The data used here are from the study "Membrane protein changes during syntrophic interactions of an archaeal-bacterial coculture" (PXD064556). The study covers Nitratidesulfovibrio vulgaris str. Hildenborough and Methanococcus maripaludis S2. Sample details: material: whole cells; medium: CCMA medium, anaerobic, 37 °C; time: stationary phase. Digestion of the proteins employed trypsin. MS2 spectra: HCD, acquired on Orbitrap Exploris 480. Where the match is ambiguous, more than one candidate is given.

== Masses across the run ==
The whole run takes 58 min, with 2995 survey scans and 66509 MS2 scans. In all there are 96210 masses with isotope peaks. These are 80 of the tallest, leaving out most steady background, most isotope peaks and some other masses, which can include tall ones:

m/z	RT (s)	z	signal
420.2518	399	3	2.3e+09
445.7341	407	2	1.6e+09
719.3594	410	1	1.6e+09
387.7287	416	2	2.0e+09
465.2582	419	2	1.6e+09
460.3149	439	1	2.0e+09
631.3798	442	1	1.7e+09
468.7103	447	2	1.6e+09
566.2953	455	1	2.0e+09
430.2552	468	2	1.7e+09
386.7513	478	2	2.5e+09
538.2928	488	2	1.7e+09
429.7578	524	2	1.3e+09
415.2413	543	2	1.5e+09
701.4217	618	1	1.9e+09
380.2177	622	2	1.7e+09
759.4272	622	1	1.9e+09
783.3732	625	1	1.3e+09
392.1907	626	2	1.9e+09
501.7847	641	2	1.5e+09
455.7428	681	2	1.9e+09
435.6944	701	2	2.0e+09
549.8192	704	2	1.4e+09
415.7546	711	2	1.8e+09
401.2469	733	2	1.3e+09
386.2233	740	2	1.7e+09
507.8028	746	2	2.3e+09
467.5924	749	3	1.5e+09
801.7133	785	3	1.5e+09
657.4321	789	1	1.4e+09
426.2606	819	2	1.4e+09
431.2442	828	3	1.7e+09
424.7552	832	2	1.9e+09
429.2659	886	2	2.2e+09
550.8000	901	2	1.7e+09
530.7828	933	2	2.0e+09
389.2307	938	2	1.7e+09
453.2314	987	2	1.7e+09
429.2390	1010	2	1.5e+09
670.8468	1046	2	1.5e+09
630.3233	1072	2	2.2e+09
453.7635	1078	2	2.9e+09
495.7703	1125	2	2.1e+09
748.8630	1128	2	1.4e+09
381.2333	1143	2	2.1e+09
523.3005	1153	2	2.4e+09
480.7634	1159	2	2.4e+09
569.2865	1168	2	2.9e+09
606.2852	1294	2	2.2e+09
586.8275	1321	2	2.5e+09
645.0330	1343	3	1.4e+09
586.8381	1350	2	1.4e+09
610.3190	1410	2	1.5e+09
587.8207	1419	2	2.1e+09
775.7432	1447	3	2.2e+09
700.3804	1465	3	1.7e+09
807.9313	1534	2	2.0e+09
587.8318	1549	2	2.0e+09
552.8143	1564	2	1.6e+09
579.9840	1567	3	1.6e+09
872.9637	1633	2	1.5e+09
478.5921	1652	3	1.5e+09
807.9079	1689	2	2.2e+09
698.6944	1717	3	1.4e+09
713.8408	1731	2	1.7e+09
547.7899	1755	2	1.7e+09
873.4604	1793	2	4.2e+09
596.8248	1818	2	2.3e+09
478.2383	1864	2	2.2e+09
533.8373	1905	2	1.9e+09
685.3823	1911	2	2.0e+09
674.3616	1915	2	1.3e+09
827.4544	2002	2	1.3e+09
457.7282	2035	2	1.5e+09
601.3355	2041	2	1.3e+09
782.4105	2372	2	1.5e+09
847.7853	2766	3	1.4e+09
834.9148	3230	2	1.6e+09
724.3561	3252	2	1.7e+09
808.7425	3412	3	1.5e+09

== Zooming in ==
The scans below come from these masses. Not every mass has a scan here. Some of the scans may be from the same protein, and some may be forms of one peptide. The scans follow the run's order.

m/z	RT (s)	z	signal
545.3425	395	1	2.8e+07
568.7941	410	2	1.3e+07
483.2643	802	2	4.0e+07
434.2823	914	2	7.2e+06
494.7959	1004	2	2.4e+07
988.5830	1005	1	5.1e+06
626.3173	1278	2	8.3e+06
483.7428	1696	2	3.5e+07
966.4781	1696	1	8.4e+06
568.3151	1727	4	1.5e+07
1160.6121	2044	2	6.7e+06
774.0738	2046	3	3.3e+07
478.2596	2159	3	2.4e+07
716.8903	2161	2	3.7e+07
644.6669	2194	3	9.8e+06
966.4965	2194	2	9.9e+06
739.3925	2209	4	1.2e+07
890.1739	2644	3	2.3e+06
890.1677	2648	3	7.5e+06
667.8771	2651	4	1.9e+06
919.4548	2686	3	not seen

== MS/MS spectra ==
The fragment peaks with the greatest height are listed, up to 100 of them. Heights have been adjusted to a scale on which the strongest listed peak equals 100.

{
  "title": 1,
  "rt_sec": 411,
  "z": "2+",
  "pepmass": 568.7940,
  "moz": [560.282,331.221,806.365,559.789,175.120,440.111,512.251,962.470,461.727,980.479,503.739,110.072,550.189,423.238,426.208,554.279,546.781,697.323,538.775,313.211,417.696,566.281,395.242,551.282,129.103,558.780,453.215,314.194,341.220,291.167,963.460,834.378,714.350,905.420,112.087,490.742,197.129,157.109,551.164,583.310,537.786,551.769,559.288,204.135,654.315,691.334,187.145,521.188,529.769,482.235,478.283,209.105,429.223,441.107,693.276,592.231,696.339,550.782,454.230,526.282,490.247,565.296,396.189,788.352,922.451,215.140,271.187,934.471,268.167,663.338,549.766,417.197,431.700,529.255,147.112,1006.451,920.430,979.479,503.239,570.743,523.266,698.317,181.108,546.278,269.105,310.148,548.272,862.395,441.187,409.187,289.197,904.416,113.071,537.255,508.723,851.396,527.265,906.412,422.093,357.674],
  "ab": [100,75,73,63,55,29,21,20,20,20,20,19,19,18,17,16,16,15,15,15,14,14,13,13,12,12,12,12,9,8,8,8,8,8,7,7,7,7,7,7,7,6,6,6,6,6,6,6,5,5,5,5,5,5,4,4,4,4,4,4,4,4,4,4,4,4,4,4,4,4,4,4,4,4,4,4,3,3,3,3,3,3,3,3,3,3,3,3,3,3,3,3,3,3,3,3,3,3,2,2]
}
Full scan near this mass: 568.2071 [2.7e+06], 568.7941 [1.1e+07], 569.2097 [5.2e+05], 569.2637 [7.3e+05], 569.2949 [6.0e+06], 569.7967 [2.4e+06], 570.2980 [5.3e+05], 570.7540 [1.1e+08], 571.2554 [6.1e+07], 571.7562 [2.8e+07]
Peptide call: ITAHMHDRR
Certainty: very high
Peak identities: y1 175.120 | y2 331.221 | y4 583.310 | y5 714.350 | y5²⁺ 357.674 | y6²⁺ 426.208 | y7 922.451 | y7²⁺ 461.727 | y8²⁺ 512.251 | b2 215.140 | b4 423.238 | b5 554.279 | b6 691.334 | b7 806.365 | b8 962.470 | y1-H2O 157.109 | y2-H2O 313.211 | y2-NH3 314.194 | y3-NH3 429.223 | y4-H2O 565.296 | y4-NH3 566.281 | y5-H2O 696.339 | y5-NH3 697.323 | y6-NH3 834.378 | y6-NH3²⁺ 417.696 | y7-NH3 905.420 | y7-NH3²⁺ 453.215 | y8-NH3²⁺ 503.739 | b2-H2O 197.129 | b3-H2O 268.167 | b7-H2O 788.352 | a2 187.145 | a4 395.242 | a5 526.282 | a6 663.338 | a8 934.471 | precursor-H2O²⁺ 559.789 | precursor-NH3²⁺ 560.282 | internal AH-CO 181.108 | internal AH 209.105 | imm. H 110.072 | imm. R-NH3 112.087

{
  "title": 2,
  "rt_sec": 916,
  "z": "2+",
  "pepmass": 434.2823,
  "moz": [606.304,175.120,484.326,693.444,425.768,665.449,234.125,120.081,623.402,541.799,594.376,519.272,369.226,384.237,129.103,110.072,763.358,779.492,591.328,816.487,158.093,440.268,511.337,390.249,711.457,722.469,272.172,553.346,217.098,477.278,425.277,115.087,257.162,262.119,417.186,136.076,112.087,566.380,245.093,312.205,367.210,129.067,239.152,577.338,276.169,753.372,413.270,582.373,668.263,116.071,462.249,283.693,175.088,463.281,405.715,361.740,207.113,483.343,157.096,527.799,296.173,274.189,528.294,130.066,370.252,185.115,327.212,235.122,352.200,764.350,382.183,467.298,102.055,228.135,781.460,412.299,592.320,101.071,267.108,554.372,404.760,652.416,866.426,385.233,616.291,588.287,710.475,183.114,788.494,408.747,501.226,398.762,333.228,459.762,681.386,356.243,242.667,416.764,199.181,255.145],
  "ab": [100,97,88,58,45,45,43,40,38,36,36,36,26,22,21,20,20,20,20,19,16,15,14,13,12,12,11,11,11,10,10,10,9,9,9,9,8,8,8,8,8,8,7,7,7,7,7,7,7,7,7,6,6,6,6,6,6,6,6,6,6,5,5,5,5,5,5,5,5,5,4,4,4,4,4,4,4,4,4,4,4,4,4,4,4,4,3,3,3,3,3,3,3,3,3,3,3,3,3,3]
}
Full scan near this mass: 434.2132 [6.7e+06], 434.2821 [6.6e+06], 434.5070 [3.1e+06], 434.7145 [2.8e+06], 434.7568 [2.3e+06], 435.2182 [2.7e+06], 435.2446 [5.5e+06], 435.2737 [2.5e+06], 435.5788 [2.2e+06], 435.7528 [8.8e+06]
Peptide call: AGVRPLVR
Certainty: very high
Peak identities: y1 175.120 | y2 274.189 | y4 484.326 | y4²⁺ 242.667 | y6²⁺ 370.252 | y7²⁺ 398.762 | b2 129.067 | b3 228.135 | b4 384.237 | b6 594.376 | b7 693.444 | y1-NH3 158.093 | y2-NH3 257.162 | y4-NH3 467.298 | y5-NH3 623.402 | y5-NH3²⁺ 312.205 | y6-NH3 722.469 | y6-NH3²⁺ 361.740 | y7-NH3 779.492 | y7-NH3²⁺ 390.249 | b4-NH3 367.210 | b5-H2O 463.281 | a2 101.071 | a4 356.243 | a6 566.380 | a7 665.449 | precursor-H2O²⁺ 425.277 | precursor-NH3²⁺ 425.768 | imm. R-NH3 112.087

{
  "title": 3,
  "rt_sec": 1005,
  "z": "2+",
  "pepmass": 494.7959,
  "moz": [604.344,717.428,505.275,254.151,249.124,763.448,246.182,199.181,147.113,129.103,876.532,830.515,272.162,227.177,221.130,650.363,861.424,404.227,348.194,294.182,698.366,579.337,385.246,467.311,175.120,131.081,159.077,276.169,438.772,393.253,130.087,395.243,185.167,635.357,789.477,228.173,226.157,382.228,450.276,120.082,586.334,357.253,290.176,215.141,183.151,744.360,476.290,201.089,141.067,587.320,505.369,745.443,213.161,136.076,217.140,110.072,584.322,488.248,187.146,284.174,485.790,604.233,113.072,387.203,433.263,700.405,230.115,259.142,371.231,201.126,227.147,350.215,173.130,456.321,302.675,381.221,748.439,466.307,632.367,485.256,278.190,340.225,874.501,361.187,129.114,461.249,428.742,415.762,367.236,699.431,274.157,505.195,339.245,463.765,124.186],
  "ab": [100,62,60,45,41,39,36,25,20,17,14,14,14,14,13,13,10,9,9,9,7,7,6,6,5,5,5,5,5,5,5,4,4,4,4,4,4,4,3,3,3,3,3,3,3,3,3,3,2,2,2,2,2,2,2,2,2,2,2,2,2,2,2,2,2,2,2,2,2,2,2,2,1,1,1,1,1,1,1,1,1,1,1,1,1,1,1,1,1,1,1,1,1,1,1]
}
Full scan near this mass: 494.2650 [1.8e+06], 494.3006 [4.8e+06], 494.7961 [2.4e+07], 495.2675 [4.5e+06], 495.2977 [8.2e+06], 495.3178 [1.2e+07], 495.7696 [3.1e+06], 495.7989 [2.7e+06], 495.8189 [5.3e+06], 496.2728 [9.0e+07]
Peptide call: GTLLVTQTR
Certainty: very high
Peak identities: y1 175.120 | y2 276.169 | y3 404.227 | y4 505.275 | y5 604.344 | y5²⁺ 302.675 | y6 717.428 | y7 830.515 | y7²⁺ 415.762 | b2 159.077 | b3 272.162 | b4 385.246 | y2-NH3 259.142 | y3-NH3 387.203 | y4-NH3 488.248 | y5-H2O 586.334 | y5-NH3 587.320 | y6-NH3 700.405 | y6-H2O²⁺ 350.215 | b2-H2O 141.067 | b3-H2O 254.151 | b4-H2O 367.236 | b5-H2O 466.307 | a2 131.081 | a4 357.253 | precursor-H2O²⁺ 485.790 | internal VT-CO 173.130 | internal LV-CO 185.167 | internal TL-CO 187.146 | internal LL-CO 199.181 | internal VT 201.126 | internal LV 213.161 | internal TL 215.141 | internal LL 227.177 | internal TQ 230.115 | imm. R 129.114

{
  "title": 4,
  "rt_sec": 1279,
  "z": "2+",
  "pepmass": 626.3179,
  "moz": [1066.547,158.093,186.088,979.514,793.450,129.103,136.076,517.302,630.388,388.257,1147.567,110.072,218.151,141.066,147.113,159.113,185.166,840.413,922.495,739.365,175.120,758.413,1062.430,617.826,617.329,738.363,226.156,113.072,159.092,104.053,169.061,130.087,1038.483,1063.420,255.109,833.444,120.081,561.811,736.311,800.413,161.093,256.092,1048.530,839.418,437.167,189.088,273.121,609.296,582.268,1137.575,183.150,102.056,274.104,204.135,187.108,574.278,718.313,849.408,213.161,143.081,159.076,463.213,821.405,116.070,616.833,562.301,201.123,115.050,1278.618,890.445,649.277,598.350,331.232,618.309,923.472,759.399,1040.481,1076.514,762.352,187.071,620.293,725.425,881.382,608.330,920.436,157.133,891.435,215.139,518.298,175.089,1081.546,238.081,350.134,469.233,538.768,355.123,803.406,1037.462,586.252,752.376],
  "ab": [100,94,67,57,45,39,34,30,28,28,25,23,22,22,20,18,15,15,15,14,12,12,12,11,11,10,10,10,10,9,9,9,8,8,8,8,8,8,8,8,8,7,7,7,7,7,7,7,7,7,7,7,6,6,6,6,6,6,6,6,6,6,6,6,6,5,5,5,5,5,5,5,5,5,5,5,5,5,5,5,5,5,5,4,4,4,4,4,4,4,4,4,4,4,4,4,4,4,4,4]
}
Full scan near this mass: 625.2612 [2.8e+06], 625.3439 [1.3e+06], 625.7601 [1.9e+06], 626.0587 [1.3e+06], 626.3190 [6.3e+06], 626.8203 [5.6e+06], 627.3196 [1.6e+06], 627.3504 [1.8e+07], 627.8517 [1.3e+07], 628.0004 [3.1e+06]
Peptide call: NASGEYIEGIAK
Certainty: very high
Peak identities: y1 147.113 | y2 218.151 | y3 331.232 | y4 388.257 | y5 517.302 | y6 630.388 | y7 793.450 | y8 922.495 | y9 979.514 | y10 1066.547 | y11 1137.575 | b2 186.088 | b3 273.121 | y1-H2O 129.103 | y1-NH3 130.087 | y2-NH3 201.123 | y10-H2O 1048.530 | b2-NH3 169.061 | b3-H2O 255.109 | b3-NH3 256.092 | b7-NH3 718.313 | a2 158.093 | internal AS-H2O 141.066 | internal AS 159.076 | internal GE 187.071 | internal SGE 274.104 | internal GEY 350.134 | internal SGEY 437.167 | imm. E 102.056 | imm. Y 136.076

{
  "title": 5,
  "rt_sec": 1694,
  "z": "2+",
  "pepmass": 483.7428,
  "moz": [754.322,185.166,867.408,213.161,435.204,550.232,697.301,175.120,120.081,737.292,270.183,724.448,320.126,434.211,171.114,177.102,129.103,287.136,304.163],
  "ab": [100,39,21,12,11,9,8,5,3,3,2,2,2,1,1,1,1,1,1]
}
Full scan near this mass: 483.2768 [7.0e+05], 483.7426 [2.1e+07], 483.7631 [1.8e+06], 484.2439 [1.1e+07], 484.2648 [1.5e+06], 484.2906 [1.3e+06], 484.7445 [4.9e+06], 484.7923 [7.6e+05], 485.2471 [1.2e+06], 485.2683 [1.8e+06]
Peptide call: VLGFDMER
Certainty: very high
Peak identities: y1 175.120 | y2 304.163 | y3 435.204 | y4 550.232 | y5 697.301 | y6 754.322 | y7 867.408 | y7²⁺ 434.211 | b2 213.161 | b3 270.183 | y2-NH3 287.136 | y6-NH3 737.292 | a2 185.166 | internal LG 171.114 | internal GFD 320.126 | imm. F 120.081

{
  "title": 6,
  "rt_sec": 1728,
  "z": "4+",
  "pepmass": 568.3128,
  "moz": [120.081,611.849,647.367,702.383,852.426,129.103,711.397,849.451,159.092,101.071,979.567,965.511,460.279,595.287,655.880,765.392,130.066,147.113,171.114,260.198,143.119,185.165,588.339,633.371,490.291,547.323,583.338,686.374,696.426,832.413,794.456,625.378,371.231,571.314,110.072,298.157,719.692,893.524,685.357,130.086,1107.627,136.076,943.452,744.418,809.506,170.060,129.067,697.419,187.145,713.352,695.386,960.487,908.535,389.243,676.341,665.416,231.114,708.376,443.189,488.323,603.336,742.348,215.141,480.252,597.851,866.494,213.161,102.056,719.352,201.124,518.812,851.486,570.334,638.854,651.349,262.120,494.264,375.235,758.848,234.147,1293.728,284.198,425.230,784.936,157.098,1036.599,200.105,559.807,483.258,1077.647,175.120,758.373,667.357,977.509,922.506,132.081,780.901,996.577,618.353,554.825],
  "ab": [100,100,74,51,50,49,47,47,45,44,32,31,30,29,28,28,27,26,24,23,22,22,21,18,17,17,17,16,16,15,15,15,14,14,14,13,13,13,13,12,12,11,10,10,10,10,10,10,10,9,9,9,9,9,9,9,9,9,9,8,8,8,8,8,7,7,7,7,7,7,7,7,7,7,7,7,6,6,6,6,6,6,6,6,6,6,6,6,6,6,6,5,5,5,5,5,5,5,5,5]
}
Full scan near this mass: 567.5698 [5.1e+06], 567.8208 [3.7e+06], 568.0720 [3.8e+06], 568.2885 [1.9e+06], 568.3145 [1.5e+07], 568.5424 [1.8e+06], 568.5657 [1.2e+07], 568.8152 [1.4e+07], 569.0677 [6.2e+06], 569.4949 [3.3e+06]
Peptide call: WKGQRPILWGAQFNQAELK
Certainty: very high
Peak identities: y1 147.113 | y2 260.198 | y3 389.243 | y4 460.279 | y5 588.339 | y6 702.383 | y7 849.451 | y7²⁺ 425.230 | y8 977.509 | y18³⁺ 695.386 | b9²⁺ 583.338 | b10²⁺ 611.849 | b11 1293.728 | b11²⁺ 647.367 | b12²⁺ 711.397 | b13²⁺ 784.936 | y1-H2O 129.103 | y1-NH3 130.086 | y3-H2O 371.231 | y5-NH3 571.314 | y6-NH3 685.357 | y8-NH3 960.487 | y8-H2O²⁺ 480.252 | b2-NH3 298.157 | b10-NH3²⁺ 603.336 | b11-NH3²⁺ 638.854 | internal GA 129.067 | internal AQ 200.105 | internal FN 262.120 | internal NQAE 443.189 | imm. Q 101.071 | imm. E 102.056 | imm. F 120.081 | imm. W 159.092

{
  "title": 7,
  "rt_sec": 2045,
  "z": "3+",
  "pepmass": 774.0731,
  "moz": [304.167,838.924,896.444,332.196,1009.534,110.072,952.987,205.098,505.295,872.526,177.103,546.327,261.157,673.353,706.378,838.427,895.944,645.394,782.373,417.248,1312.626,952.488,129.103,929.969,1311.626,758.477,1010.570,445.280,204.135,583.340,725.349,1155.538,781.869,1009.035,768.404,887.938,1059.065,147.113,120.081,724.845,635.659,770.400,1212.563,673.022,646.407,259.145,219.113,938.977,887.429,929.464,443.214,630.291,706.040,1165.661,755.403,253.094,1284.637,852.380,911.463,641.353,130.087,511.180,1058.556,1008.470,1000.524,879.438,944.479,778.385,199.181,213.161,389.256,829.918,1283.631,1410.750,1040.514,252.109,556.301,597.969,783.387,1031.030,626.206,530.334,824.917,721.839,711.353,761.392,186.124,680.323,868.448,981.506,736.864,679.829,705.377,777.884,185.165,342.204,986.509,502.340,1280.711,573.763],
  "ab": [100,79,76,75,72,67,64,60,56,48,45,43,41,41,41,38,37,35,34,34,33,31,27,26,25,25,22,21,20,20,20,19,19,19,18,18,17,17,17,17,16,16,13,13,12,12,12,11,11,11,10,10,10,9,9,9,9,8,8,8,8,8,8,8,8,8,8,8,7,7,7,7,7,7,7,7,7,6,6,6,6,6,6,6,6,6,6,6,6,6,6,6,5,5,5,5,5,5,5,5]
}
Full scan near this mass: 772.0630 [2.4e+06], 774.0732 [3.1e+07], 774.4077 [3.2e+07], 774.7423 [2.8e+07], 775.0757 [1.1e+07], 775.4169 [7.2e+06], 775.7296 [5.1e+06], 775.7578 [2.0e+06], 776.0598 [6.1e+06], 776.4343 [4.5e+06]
Peptide call: GFVLLDHEEDGVHNLVTIAGGK
Certainty: very high
Peak identities: y1 147.113 | y2 204.135 | y3 261.157 | y4 332.196 | y5 445.280 | y6 546.327 | y7 645.394 | y8 758.477 | y9 872.526 | y10²⁺ 505.295 | y12 1165.661 | y12²⁺ 583.340 | y13 1280.711 | y14²⁺ 705.377 | y16²⁺ 838.427 | y17²⁺ 895.944 | y18²⁺ 952.488 | y19²⁺ 1009.035 | y19³⁺ 673.022 | y20²⁺ 1058.556 | y20³⁺ 706.040 | b2 205.098 | b3 304.167 | b4 417.248 | b5 530.334 | b8 911.463 | b9 1040.514 | b10 1155.538 | b11 1212.563 | b12 1311.626 | b13²⁺ 724.845 | b14²⁺ 781.869 | b16²⁺ 887.938 | y1-H2O 129.103 | y1-NH3 130.087 | y2-H2O 186.124 | y15-NH3²⁺ 761.392 | y16-NH3²⁺ 829.918 | y17-NH3²⁺ 887.429 | y19-NH3²⁺ 1000.524 | b16-NH3²⁺ 879.438 | b17-H2O²⁺ 929.464 | b17-NH3²⁺ 929.969 | b18-NH3²⁺ 986.509 | a2 177.103 | a4 389.256 | a5 502.340 | a12 1283.631 | precursor-NH3³⁺ 768.404 | internal VL-CO 185.165 | internal VL 213.161 | internal HN 252.109 | internal DH 253.094 | internal LLD 342.204 | internal DHEE 511.180 | imm. H 110.072 | imm. F 120.081 | b13²⁺ M+1 725.349 | b14²⁺ M+1 782.373 | y17²⁺ M+1 896.444 | y18²⁺ M+1 952.987 | y20²⁺ M+1 1059.065 | a12 M+1 1284.637 | b12 M+1 1312.626

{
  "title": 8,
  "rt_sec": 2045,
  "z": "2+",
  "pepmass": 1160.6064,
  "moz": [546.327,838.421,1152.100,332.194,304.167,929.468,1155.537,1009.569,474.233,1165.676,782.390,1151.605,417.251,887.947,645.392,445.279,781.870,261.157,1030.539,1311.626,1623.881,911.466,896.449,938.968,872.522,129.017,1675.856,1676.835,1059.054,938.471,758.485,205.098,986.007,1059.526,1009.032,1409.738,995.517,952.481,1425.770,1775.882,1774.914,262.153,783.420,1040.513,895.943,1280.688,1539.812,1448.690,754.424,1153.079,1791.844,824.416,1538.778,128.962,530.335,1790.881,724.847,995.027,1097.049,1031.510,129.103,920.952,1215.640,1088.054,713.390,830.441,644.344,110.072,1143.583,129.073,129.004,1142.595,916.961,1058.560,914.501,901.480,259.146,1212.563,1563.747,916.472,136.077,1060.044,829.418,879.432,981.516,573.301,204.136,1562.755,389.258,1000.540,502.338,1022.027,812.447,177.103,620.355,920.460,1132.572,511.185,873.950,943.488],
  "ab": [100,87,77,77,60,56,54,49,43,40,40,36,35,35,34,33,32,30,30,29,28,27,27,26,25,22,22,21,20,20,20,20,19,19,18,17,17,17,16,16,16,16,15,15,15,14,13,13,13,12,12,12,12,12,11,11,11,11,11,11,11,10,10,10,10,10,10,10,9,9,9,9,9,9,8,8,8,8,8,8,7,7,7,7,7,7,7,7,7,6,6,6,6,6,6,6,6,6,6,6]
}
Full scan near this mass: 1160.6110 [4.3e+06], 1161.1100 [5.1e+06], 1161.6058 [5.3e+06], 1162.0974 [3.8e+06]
The same neutral mass as scan 7, in a different charge state and at about the same time. Shared peaks include that scan's y8, y9, y12, y13, y17²⁺, y18²⁺, y19²⁺ and y20²⁺.
Peptide call: GFVLLDHEEDGVHNLVTIAGGK
Certainty: very high
Peak identities: y2 204.136 | y3 261.157 | y4 332.194 | y5 445.279 | y6 546.327 | y7 645.392 | y8 758.485 | y9 872.522 | y10 1009.569 | y12 1165.676 | y13 1280.688 | y14 1409.738 | y15 1538.778 | y16 1675.856 | y17 1790.881 | y17²⁺ 895.943 | y18²⁺ 952.481 | y19²⁺ 1009.032 | y20²⁺ 1058.560 | b2 205.098 | b3 304.167 | b4 417.251 | b5 530.335 | b8 911.466 | b9 1040.513 | b10 1155.537 | b11 1212.563 | b12 1311.626 | b13 1448.690 | b13²⁺ 724.847 | b14 1562.755 | b14²⁺ 781.870 | b15²⁺ 838.421 | b16 1774.914 | b16²⁺ 887.947 | b17²⁺ 938.471 | b18²⁺ 995.027 | b19²⁺ 1030.539 | b20²⁺ 1059.054 | y1-H2O 129.103 | y18-H2O²⁺ 943.488 | b15-H2O²⁺ 829.418 | b16-NH3²⁺ 879.432 | b17-H2O²⁺ 929.468 | b18-H2O²⁺ 986.007 | b19-NH3²⁺ 1022.027 | a2 177.103 | a4 389.258 | a5 502.338 | precursor-H2O²⁺ 1151.605 | precursor-NH3²⁺ 1152.100 | internal DHEE 511.185 | imm. H 110.072 | y17²⁺ M+1 896.449 | b17²⁺ M+1 938.968 | b14 M+1 1563.747

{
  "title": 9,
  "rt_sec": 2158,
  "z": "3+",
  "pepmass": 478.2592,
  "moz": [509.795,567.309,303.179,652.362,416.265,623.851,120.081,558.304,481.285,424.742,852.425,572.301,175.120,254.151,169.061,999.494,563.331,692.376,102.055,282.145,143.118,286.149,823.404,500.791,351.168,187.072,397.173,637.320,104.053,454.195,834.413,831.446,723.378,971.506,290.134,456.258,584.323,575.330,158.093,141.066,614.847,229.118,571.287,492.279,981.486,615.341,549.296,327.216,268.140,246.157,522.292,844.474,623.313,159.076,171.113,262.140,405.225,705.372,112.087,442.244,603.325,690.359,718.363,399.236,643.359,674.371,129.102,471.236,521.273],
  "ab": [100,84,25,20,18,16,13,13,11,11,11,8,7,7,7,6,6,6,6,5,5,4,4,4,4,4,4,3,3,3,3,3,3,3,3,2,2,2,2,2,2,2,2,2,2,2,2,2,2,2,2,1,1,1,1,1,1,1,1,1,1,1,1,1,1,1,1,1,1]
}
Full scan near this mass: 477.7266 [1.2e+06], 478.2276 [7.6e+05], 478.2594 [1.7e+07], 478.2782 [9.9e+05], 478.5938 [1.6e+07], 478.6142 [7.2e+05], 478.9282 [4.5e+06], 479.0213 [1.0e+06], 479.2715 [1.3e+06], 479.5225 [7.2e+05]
Peptide call: EGLDGLREFLGAR
Certainty: very high
Peak identities: y1 175.120 | y2 246.157 | y3 303.179 | y4 416.265 | y5 563.331 | y6 692.376 | y7²⁺ 424.742 | y8²⁺ 481.285 | y9²⁺ 509.795 | y10²⁺ 567.309 | y11²⁺ 623.851 | y12²⁺ 652.362 | b2 187.072 | y1-NH3 158.093 | y3-NH3 286.149 | y4-NH3 399.236 | y6-H2O 674.371 | y7-NH3 831.446 | y9-H2O²⁺ 500.791 | y10-H2O²⁺ 558.304 | y11-H2O²⁺ 614.847 | y11-NH3²⁺ 615.341 | y12-H2O²⁺ 643.359 | b2-H2O 169.061 | b3-H2O 282.145 | b4-H2O 397.173 | b5-H2O 454.195 | b7-H2O 723.378 | b8-H2O 852.425 | b9-H2O 999.494 | a1 102.055 | a2 159.076 | internal GL-CO 143.118 | internal GL 171.113 | internal LD 229.118 | internal GLR 327.216 | internal DGLR 442.244 | internal GLRE 456.258 | imm. R-NH3 112.087 | imm. F 120.081

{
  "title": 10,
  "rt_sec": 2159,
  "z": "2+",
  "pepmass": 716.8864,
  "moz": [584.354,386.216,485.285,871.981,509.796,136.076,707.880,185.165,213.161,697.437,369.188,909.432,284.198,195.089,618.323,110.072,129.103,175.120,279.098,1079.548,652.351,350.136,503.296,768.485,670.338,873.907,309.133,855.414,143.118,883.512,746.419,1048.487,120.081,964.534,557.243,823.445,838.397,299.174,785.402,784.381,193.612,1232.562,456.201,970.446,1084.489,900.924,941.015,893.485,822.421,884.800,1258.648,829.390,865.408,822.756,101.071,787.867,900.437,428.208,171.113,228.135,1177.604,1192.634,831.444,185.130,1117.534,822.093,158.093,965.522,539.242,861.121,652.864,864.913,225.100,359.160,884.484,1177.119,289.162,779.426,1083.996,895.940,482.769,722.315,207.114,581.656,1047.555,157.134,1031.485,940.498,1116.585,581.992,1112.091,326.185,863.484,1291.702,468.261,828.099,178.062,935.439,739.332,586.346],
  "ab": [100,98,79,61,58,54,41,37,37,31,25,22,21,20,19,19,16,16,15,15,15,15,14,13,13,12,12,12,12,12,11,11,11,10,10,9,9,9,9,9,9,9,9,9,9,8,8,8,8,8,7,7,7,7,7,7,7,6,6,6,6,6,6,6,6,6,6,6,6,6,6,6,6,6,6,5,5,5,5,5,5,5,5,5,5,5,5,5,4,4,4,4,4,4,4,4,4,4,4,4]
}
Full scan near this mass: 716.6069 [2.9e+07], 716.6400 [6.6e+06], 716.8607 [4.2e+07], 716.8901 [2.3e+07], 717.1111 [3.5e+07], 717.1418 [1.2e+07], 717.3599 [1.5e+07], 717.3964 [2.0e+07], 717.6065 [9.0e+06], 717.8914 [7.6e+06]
The same neutral mass as scan 9, at another charge and at about the same time. The peaks in common include that scan's y1, y9²⁺ and y12²⁺.
Peptide call: EGLDGLREFLGAR
Certainty: high
Peak identities: y1 175.120 | y9²⁺ 509.796 | y12²⁺ 652.351 | b12 1258.648 | y1-NH3 158.093 | y7-NH3 831.444 | y10-NH3 1116.585 | precursor-H2O²⁺ 707.880 | imm. F 120.081
Probably co-isolated: GHNFTLNADFDKVDTAAYDALVVPGGR [z=4] - b2 195.089 | y3 289.162 | b3 309.133 | y4 386.216 | b4 456.201 | y5 485.285 | b5 557.243 | y6 584.354 | y7 697.437 | b8 855.414

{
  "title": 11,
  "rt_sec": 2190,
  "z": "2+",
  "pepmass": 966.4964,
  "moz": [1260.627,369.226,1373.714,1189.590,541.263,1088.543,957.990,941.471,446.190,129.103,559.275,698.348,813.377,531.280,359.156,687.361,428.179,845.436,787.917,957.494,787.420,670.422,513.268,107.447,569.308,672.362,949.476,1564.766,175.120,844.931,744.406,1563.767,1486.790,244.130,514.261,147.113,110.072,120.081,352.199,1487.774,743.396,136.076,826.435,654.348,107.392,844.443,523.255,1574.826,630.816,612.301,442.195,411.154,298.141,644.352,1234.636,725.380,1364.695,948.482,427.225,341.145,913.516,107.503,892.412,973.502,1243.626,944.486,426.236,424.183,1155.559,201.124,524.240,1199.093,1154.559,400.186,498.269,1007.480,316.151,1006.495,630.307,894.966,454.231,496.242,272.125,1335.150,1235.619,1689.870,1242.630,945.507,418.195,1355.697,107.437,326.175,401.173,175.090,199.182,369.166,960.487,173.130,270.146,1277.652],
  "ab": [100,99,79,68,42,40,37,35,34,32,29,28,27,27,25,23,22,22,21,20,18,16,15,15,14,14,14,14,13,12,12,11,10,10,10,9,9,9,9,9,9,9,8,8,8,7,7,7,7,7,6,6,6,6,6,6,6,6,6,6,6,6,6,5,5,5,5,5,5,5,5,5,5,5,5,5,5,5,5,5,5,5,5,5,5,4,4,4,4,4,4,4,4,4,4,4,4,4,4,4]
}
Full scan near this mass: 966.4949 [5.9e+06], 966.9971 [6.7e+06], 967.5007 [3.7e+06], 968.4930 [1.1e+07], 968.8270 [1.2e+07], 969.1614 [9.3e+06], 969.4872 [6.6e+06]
Peptide call: SGVDSIIATFKDEAEPPR
Certainty: very high
Peak identities: y1 175.120 | y3 369.226 | y4 498.269 | y5 569.308 | y6 698.348 | y7 813.377 | y8 941.471 | y9 1088.543 | y10 1189.590 | y11 1260.627 | y11²⁺ 630.816 | y12 1373.714 | y12²⁺ 687.361 | y13 1486.790 | y14²⁺ 787.420 | y15²⁺ 844.931 | b3 244.130 | b4 359.156 | b5 446.190 | b6 559.275 | b7 672.362 | b8 743.396 | b9 844.443 | b12 1234.636 | b15 1563.767 | y3-NH3 352.199 | y12-H2O 1355.697 | b4-H2O 341.145 | b5-H2O 428.179 | b6-H2O 541.263 | b7-H2O 654.348 | b8-H2O 725.380 | b9-H2O 826.435 | b10-H2O 973.502 | a5 418.195 | a6 531.280 | precursor-H2O²⁺ 957.494 | internal SI-CO 173.130 | internal SI 201.124 | internal GVD 272.125 | internal AEP 298.141 | internal DSI 316.151 | imm. F 120.081 | y14²⁺ M+1 787.917 | y15²⁺ M+1 845.436 | precursor-H2O²⁺ M+1 957.990 | b15 M+1 1564.766

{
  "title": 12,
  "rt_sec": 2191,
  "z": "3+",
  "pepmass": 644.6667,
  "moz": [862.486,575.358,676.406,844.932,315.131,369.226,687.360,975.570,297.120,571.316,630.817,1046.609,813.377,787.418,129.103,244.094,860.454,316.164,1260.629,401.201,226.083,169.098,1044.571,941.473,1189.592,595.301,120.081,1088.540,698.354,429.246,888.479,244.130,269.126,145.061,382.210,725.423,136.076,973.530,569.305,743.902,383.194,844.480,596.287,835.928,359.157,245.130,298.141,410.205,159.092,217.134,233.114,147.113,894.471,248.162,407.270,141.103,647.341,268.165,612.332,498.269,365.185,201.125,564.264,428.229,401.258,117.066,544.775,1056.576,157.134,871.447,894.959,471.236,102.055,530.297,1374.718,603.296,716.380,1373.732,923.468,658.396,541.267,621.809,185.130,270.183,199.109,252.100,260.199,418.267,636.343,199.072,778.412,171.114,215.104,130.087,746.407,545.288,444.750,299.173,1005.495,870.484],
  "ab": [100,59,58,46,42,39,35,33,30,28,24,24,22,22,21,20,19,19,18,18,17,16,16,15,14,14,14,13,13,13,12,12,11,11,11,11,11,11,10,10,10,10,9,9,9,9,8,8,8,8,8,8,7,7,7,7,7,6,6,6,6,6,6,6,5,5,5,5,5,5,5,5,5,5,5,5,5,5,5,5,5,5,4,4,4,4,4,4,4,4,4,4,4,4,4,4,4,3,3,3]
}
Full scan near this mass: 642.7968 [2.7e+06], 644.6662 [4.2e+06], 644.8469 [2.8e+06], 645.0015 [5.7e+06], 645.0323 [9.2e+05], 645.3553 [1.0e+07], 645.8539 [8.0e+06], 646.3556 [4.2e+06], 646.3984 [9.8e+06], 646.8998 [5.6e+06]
Same neutral mass as scan 11, in a different charge state and at about the same time. Recurring here: that scan's y8, y9, y10, y11, y11²⁺, y12²⁺, y14²⁺ and y15²⁺.
Peptide call: SGVDSIIATFKDEAEPPR
Certainty: very high
Peak identities: y3 369.226 | y4 498.269 | y5 569.305 | y6 698.354 | y7 813.377 | y8 941.473 | y8²⁺ 471.236 | y9 1088.540 | y9²⁺ 544.775 | y10 1189.592 | y10²⁺ 595.301 | y11 1260.629 | y11²⁺ 630.817 | y12²⁺ 687.360 | y13²⁺ 743.902 | y14²⁺ 787.418 | y15²⁺ 844.932 | y16²⁺ 894.471 | b2 145.061 | b3 244.130 | b4 359.157 | y8-H2O 923.468 | y11-H2O²⁺ 621.809 | y14-H2O²⁺ 778.412 | y15-H2O²⁺ 835.928 | b6-H2O 541.267 | a2 117.066 | internal AEP 298.141 | imm. E 102.055 | imm. F 120.081
Probably co-isolated: ENALWTPAFIK [z=2] - y1 147.113 | b2 244.094 | y2 260.199 | b3 315.131 | y3 407.270 | y5 575.358 | y6 676.406 | y7 862.486 | y8 975.570 | y9 1046.609

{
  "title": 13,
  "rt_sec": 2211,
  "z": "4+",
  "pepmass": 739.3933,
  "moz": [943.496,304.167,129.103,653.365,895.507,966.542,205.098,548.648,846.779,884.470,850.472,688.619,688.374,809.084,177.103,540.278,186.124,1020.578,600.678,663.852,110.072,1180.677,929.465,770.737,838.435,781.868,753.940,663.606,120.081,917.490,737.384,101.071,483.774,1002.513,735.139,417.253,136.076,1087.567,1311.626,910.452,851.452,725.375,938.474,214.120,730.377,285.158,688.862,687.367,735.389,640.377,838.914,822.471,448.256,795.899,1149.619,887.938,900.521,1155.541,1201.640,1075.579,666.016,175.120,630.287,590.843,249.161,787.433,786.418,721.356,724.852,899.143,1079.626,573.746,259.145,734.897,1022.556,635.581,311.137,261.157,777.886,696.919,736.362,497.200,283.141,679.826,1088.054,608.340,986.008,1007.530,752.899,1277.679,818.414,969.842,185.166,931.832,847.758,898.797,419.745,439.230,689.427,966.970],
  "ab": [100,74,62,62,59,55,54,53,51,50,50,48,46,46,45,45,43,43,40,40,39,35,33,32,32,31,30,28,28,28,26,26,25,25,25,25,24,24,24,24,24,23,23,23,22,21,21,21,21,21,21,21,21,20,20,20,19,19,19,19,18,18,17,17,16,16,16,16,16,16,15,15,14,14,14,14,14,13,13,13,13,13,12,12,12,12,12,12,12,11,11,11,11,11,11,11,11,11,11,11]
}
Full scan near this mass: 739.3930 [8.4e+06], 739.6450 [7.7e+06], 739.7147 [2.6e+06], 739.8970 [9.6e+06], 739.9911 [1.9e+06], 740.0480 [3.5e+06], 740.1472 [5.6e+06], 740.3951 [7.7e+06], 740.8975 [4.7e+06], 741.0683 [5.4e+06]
Relative to scan 8, the neutral mass is about 634.35 Da heavier. Recurring here: that scan's b3, b4, b10, b12, b13²⁺, b14²⁺, b16²⁺ and b17²⁺. Shifted by that mass: that scan's y3 to 895.507 (y8 here), y4 to 966.542 (y9 here), y5 to 1079.626 (y10 here), y6 to 1180.677 (y11 here).
Peptide call: GFVLLDHEEDGVHNLVTIAGGKLTTYR
Certainty: very high
Peak identities: y1 175.120 | y3 439.230 | y4 540.278 | y5 653.365 | y6³⁺ 261.157 | y7²⁺ 419.745 | y8 895.507 | y8²⁺ 448.256 | y9 966.542 | y9²⁺ 483.774 | y10 1079.626 | y11 1180.677 | y11²⁺ 590.843 | y12²⁺ 640.377 | y13²⁺ 696.919 | y14²⁺ 753.940 | y15²⁺ 822.471 | y15³⁺ 548.648 | y17²⁺ 900.521 | y17³⁺ 600.678 | y19²⁺ 1022.556 | y21³⁺ 770.737 | y22³⁺ 809.084 | y23³⁺ 846.779 | y24³⁺ 884.470 | y24⁴⁺ 663.606 | y25³⁺ 917.490 | y25⁴⁺ 688.374 | b2 205.098 | b3 304.167 | b4 417.253 | b10 1155.541 | b12 1311.626 | b13²⁺ 724.852 | b14²⁺ 781.868 | b16²⁺ 887.938 | b17²⁺ 938.474 | b19³⁺ 687.367 | b21²⁺ 1087.567 | b21³⁺ 725.375 | b17-H2O²⁺ 929.465 | b18-H2O²⁺ 986.008 | a2 177.103 | precursor-H2O⁴⁺ 734.897 | precursor-NH3⁴⁺ 735.139 | internal GK 186.124 | imm. H 110.072 | imm. F 120.081 | imm. Y 136.076 | y24⁴⁺ M+1 663.852 | y25⁴⁺ M+1 688.619 | precursor-NH3⁴⁺ M+1 735.389
Probably co-isolated: EAGAEGIIEYALNK [z=2] - y5 608.340 | y6 737.384 | y7 850.472 | y9 1020.578 | y10 1149.619 | y12 1277.679

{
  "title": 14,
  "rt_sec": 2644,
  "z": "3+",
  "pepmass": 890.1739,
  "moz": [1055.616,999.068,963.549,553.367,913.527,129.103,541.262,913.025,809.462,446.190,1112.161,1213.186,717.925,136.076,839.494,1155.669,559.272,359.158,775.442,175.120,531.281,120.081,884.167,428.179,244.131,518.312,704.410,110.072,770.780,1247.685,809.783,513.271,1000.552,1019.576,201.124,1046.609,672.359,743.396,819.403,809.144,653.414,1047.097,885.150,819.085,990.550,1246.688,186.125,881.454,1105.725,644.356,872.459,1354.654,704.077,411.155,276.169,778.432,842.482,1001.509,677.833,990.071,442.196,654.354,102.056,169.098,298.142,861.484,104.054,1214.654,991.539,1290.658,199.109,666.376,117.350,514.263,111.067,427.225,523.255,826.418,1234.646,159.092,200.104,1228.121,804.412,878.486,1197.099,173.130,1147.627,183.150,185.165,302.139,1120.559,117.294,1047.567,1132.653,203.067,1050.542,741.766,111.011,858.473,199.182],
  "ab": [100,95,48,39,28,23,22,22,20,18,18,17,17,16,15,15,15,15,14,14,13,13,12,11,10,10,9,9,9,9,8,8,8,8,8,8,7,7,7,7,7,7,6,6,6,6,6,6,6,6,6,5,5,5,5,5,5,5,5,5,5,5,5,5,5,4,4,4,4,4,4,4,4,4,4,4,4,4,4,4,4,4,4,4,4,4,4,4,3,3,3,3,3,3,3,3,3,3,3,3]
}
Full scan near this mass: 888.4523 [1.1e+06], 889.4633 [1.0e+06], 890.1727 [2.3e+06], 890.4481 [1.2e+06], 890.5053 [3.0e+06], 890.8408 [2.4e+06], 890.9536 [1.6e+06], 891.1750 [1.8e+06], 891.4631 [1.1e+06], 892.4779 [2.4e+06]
Compared with scan 12, the neutral mass is about 736.52 Da heavier. Recurring here: that scan's b3 and b4. Shifted by that mass, divided by the ion's charge: that scan's y3 to 1105.725 (y10 here), y8²⁺ to 839.494 (y15²⁺ here), y9²⁺ to 913.025 (y16²⁺ here), y10²⁺ to 963.549 (y17²⁺ here), y11²⁺ to 999.068 (y18²⁺ here).
Peptide call: SGVDSIIATFKDEAEPPRLLAIGLR
Certainty: high
Peak identities: y1 175.120 | y10 1105.725 | y10²⁺ 553.367 | y12²⁺ 653.414 | y13²⁺ 717.925 | y14²⁺ 775.442 | y15²⁺ 839.494 | y16²⁺ 913.025 | y17²⁺ 963.549 | y18²⁺ 999.068 | y19²⁺ 1055.616 | y20²⁺ 1112.161 | y21²⁺ 1155.669 | y22²⁺ 1213.186 | b3 244.131 | b4 359.158 | b5 446.190 | b6 559.272 | b7 672.359 | b8 743.396 | b12 1234.646 | b24²⁺ 1247.685 | y18-H2O²⁺ 990.071 | y18-NH3²⁺ 990.550 | y19-H2O²⁺ 1046.609 | y19-NH3²⁺ 1047.097 | b5-H2O 428.179 | b6-H2O 541.262 | b7-H2O 654.354 | a6 531.281 | precursor-H2O³⁺ 884.167 | internal SI-CO 173.130 | internal SI 201.124 | internal DS 203.067 | internal AEP 298.142 | imm. E 102.056 | imm. F 120.081 | y16²⁺ M+1 913.527

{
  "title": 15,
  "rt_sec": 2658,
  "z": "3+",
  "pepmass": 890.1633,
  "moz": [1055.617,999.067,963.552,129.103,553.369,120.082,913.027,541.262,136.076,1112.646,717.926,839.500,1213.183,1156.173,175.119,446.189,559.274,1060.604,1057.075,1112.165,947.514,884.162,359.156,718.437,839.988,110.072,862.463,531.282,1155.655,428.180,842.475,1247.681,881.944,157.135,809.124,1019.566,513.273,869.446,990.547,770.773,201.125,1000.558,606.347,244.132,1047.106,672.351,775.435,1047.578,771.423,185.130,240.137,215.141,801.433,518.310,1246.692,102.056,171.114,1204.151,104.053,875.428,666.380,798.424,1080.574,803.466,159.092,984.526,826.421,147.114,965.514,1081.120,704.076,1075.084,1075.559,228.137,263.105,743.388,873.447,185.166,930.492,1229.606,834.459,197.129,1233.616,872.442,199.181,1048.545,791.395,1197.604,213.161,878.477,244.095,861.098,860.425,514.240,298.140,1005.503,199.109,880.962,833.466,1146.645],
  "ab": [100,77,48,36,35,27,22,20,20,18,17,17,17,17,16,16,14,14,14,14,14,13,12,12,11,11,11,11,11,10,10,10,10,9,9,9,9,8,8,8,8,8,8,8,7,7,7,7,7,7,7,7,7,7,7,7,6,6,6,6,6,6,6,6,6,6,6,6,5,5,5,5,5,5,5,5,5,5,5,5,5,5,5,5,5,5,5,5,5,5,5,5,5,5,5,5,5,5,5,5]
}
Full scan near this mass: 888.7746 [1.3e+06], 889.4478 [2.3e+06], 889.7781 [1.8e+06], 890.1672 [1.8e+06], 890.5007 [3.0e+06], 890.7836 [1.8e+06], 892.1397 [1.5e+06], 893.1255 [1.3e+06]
The same precursor as scan 14 and at about the same time. Recurring here: that scan's y15²⁺, y16²⁺, y17²⁺, y18²⁺, y19²⁺, y20²⁺, y21²⁺ and y22²⁺.
Peptide call: SGVDSIIATFKDEAEPPRLLAIGLR
Certainty: very high
Peak identities: y1 175.119 | y10²⁺ 553.369 | y13²⁺ 717.926 | y14²⁺ 775.435 | y15²⁺ 839.500 | y16²⁺ 913.027 | y17²⁺ 963.552 | y18²⁺ 999.067 | y19²⁺ 1055.617 | y20²⁺ 1112.165 | y21²⁺ 1155.655 | y22²⁺ 1213.183 | y22³⁺ 809.124 | b3 244.132 | b4 359.156 | b5 446.189 | b6 559.274 | b7 672.351 | b8 743.388 | b24²⁺ 1247.681 | y18-NH3²⁺ 990.547 | y19-NH3²⁺ 1047.106 | y21-H2O²⁺ 1146.645 | y22-H2O²⁺ 1204.151 | b5-H2O 428.180 | b6-H2O 541.262 | b9-H2O 826.421 | b19-NH3²⁺ 1005.503 | a6 531.282 | precursor-H2O³⁺ 884.162 | internal IA-CO 157.135 | internal IG 171.114 | internal IA 185.130 | internal SI 201.125 | internal AEP 298.140 | imm. E 102.056 | imm. F 120.082

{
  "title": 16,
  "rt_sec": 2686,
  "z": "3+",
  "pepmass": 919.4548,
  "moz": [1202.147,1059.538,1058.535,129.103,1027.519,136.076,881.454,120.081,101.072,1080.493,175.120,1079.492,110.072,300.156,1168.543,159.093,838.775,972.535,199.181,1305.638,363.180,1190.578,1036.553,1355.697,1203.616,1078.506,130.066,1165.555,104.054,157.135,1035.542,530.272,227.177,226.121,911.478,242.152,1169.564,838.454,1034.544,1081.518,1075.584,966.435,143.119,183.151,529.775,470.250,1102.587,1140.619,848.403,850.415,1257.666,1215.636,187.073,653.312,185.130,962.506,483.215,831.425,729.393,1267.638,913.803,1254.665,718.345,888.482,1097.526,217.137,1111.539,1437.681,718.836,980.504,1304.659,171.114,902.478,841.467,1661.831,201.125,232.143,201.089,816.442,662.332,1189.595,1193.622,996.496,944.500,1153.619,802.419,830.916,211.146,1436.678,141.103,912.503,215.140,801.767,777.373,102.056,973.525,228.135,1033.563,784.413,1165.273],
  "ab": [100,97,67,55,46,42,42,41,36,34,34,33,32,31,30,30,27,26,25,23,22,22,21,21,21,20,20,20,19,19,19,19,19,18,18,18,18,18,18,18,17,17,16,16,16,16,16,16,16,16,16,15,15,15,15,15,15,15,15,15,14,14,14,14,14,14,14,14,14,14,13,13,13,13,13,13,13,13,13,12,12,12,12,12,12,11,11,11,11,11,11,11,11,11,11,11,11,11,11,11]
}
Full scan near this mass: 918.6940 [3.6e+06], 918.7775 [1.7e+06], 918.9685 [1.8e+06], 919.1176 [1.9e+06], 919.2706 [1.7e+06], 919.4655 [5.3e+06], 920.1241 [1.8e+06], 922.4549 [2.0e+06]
Peptide call: none found

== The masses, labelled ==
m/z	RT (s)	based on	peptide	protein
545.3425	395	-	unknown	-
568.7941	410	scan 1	ITAHMHDRR	Anaerobic glycerol-3-phosphate dehydrogenase, A subunit, putative (Q72AQ2)
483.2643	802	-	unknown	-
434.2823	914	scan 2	AGVRPLVR	Anaerobic glycerol-3-phosphate dehydrogenase, A subunit, putative (Q72AQ2)
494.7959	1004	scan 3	GTLLVTQTR	Anaerobic glycerol-3-phosphate dehydrogenase, A subunit, putative (Q72AQ2)
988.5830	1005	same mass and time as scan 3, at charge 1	GTLLVTQTR	Anaerobic glycerol-3-phosphate dehydrogenase, A subunit, putative (Q72AQ2)
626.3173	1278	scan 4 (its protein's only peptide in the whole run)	NASGEYIEGIAK	cheW (rests on one peptide)
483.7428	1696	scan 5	VLGFDMER	Anaerobic glycerol-3-phosphate dehydrogenase, A subunit, putative (Q72AQ2)
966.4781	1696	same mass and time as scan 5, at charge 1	VLGFDMER	Anaerobic glycerol-3-phosphate dehydrogenase, A subunit, putative (Q72AQ2)
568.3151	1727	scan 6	WKGQRPILWGAQFNQAELK	Anaerobic glycerol-3-phosphate dehydrogenase, A subunit, putative (Q72AQ2)
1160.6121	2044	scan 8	GFVLLDHEEDGVHNLVTIAGGK	Anaerobic glycerol-3-phosphate dehydrogenase, A subunit, putative (Q72AQ2)
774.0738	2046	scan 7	GFVLLDHEEDGVHNLVTIAGGK	Anaerobic glycerol-3-phosphate dehydrogenase, A subunit, putative (Q72AQ2)
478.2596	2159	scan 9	EGLDGLREFLGAR	Anaerobic glycerol-3-phosphate dehydrogenase, A subunit, putative (Q72AQ2)
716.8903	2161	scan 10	EGLDGLREFLGAR	Anaerobic glycerol-3-phosphate dehydrogenase, A subunit, putative (Q72AQ2)
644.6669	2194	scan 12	SGVDSIIATFKDEAEPPR	Anaerobic glycerol-3-phosphate dehydrogenase, A subunit, putative (Q72AQ2)
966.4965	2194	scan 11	SGVDSIIATFKDEAEPPR	Anaerobic glycerol-3-phosphate dehydrogenase, A subunit, putative (Q72AQ2)
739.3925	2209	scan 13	GFVLLDHEEDGVHNLVTIAGGKLTTYR	Anaerobic glycerol-3-phosphate dehydrogenase, A subunit, putative (Q72AQ2)
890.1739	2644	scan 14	SGVDSIIATFKDEAEPPRLLAIGLR	Anaerobic glycerol-3-phosphate dehydrogenase, A subunit, putative (Q72AQ2)
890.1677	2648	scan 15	SGVDSIIATFKDEAEPPRLLAIGLR	Anaerobic glycerol-3-phosphate dehydrogenase, A subunit, putative (Q72AQ2)
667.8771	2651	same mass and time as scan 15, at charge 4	SGVDSIIATFKDEAEPPRLLAIGLR	Anaerobic glycerol-3-phosphate dehydrogenase, A subunit, putative (Q72AQ2)
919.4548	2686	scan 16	unknown	-

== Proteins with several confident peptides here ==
- Scans 1, 2, 3, 5, 6, 7, 8, 9, 10, 11, 12, 13, 14 and 15: 10 peptides of Anaerobic glycerol-3-phosphate dehydrogenase, A subunit, putative (DVU_1940, Q72AQ2, Nitratidesulfovibrio vulgaris). These scans cover residues 168-175, 225-233, 304-311, 325-351, 417-441, 458-466 and 472-503 of its 516 residues.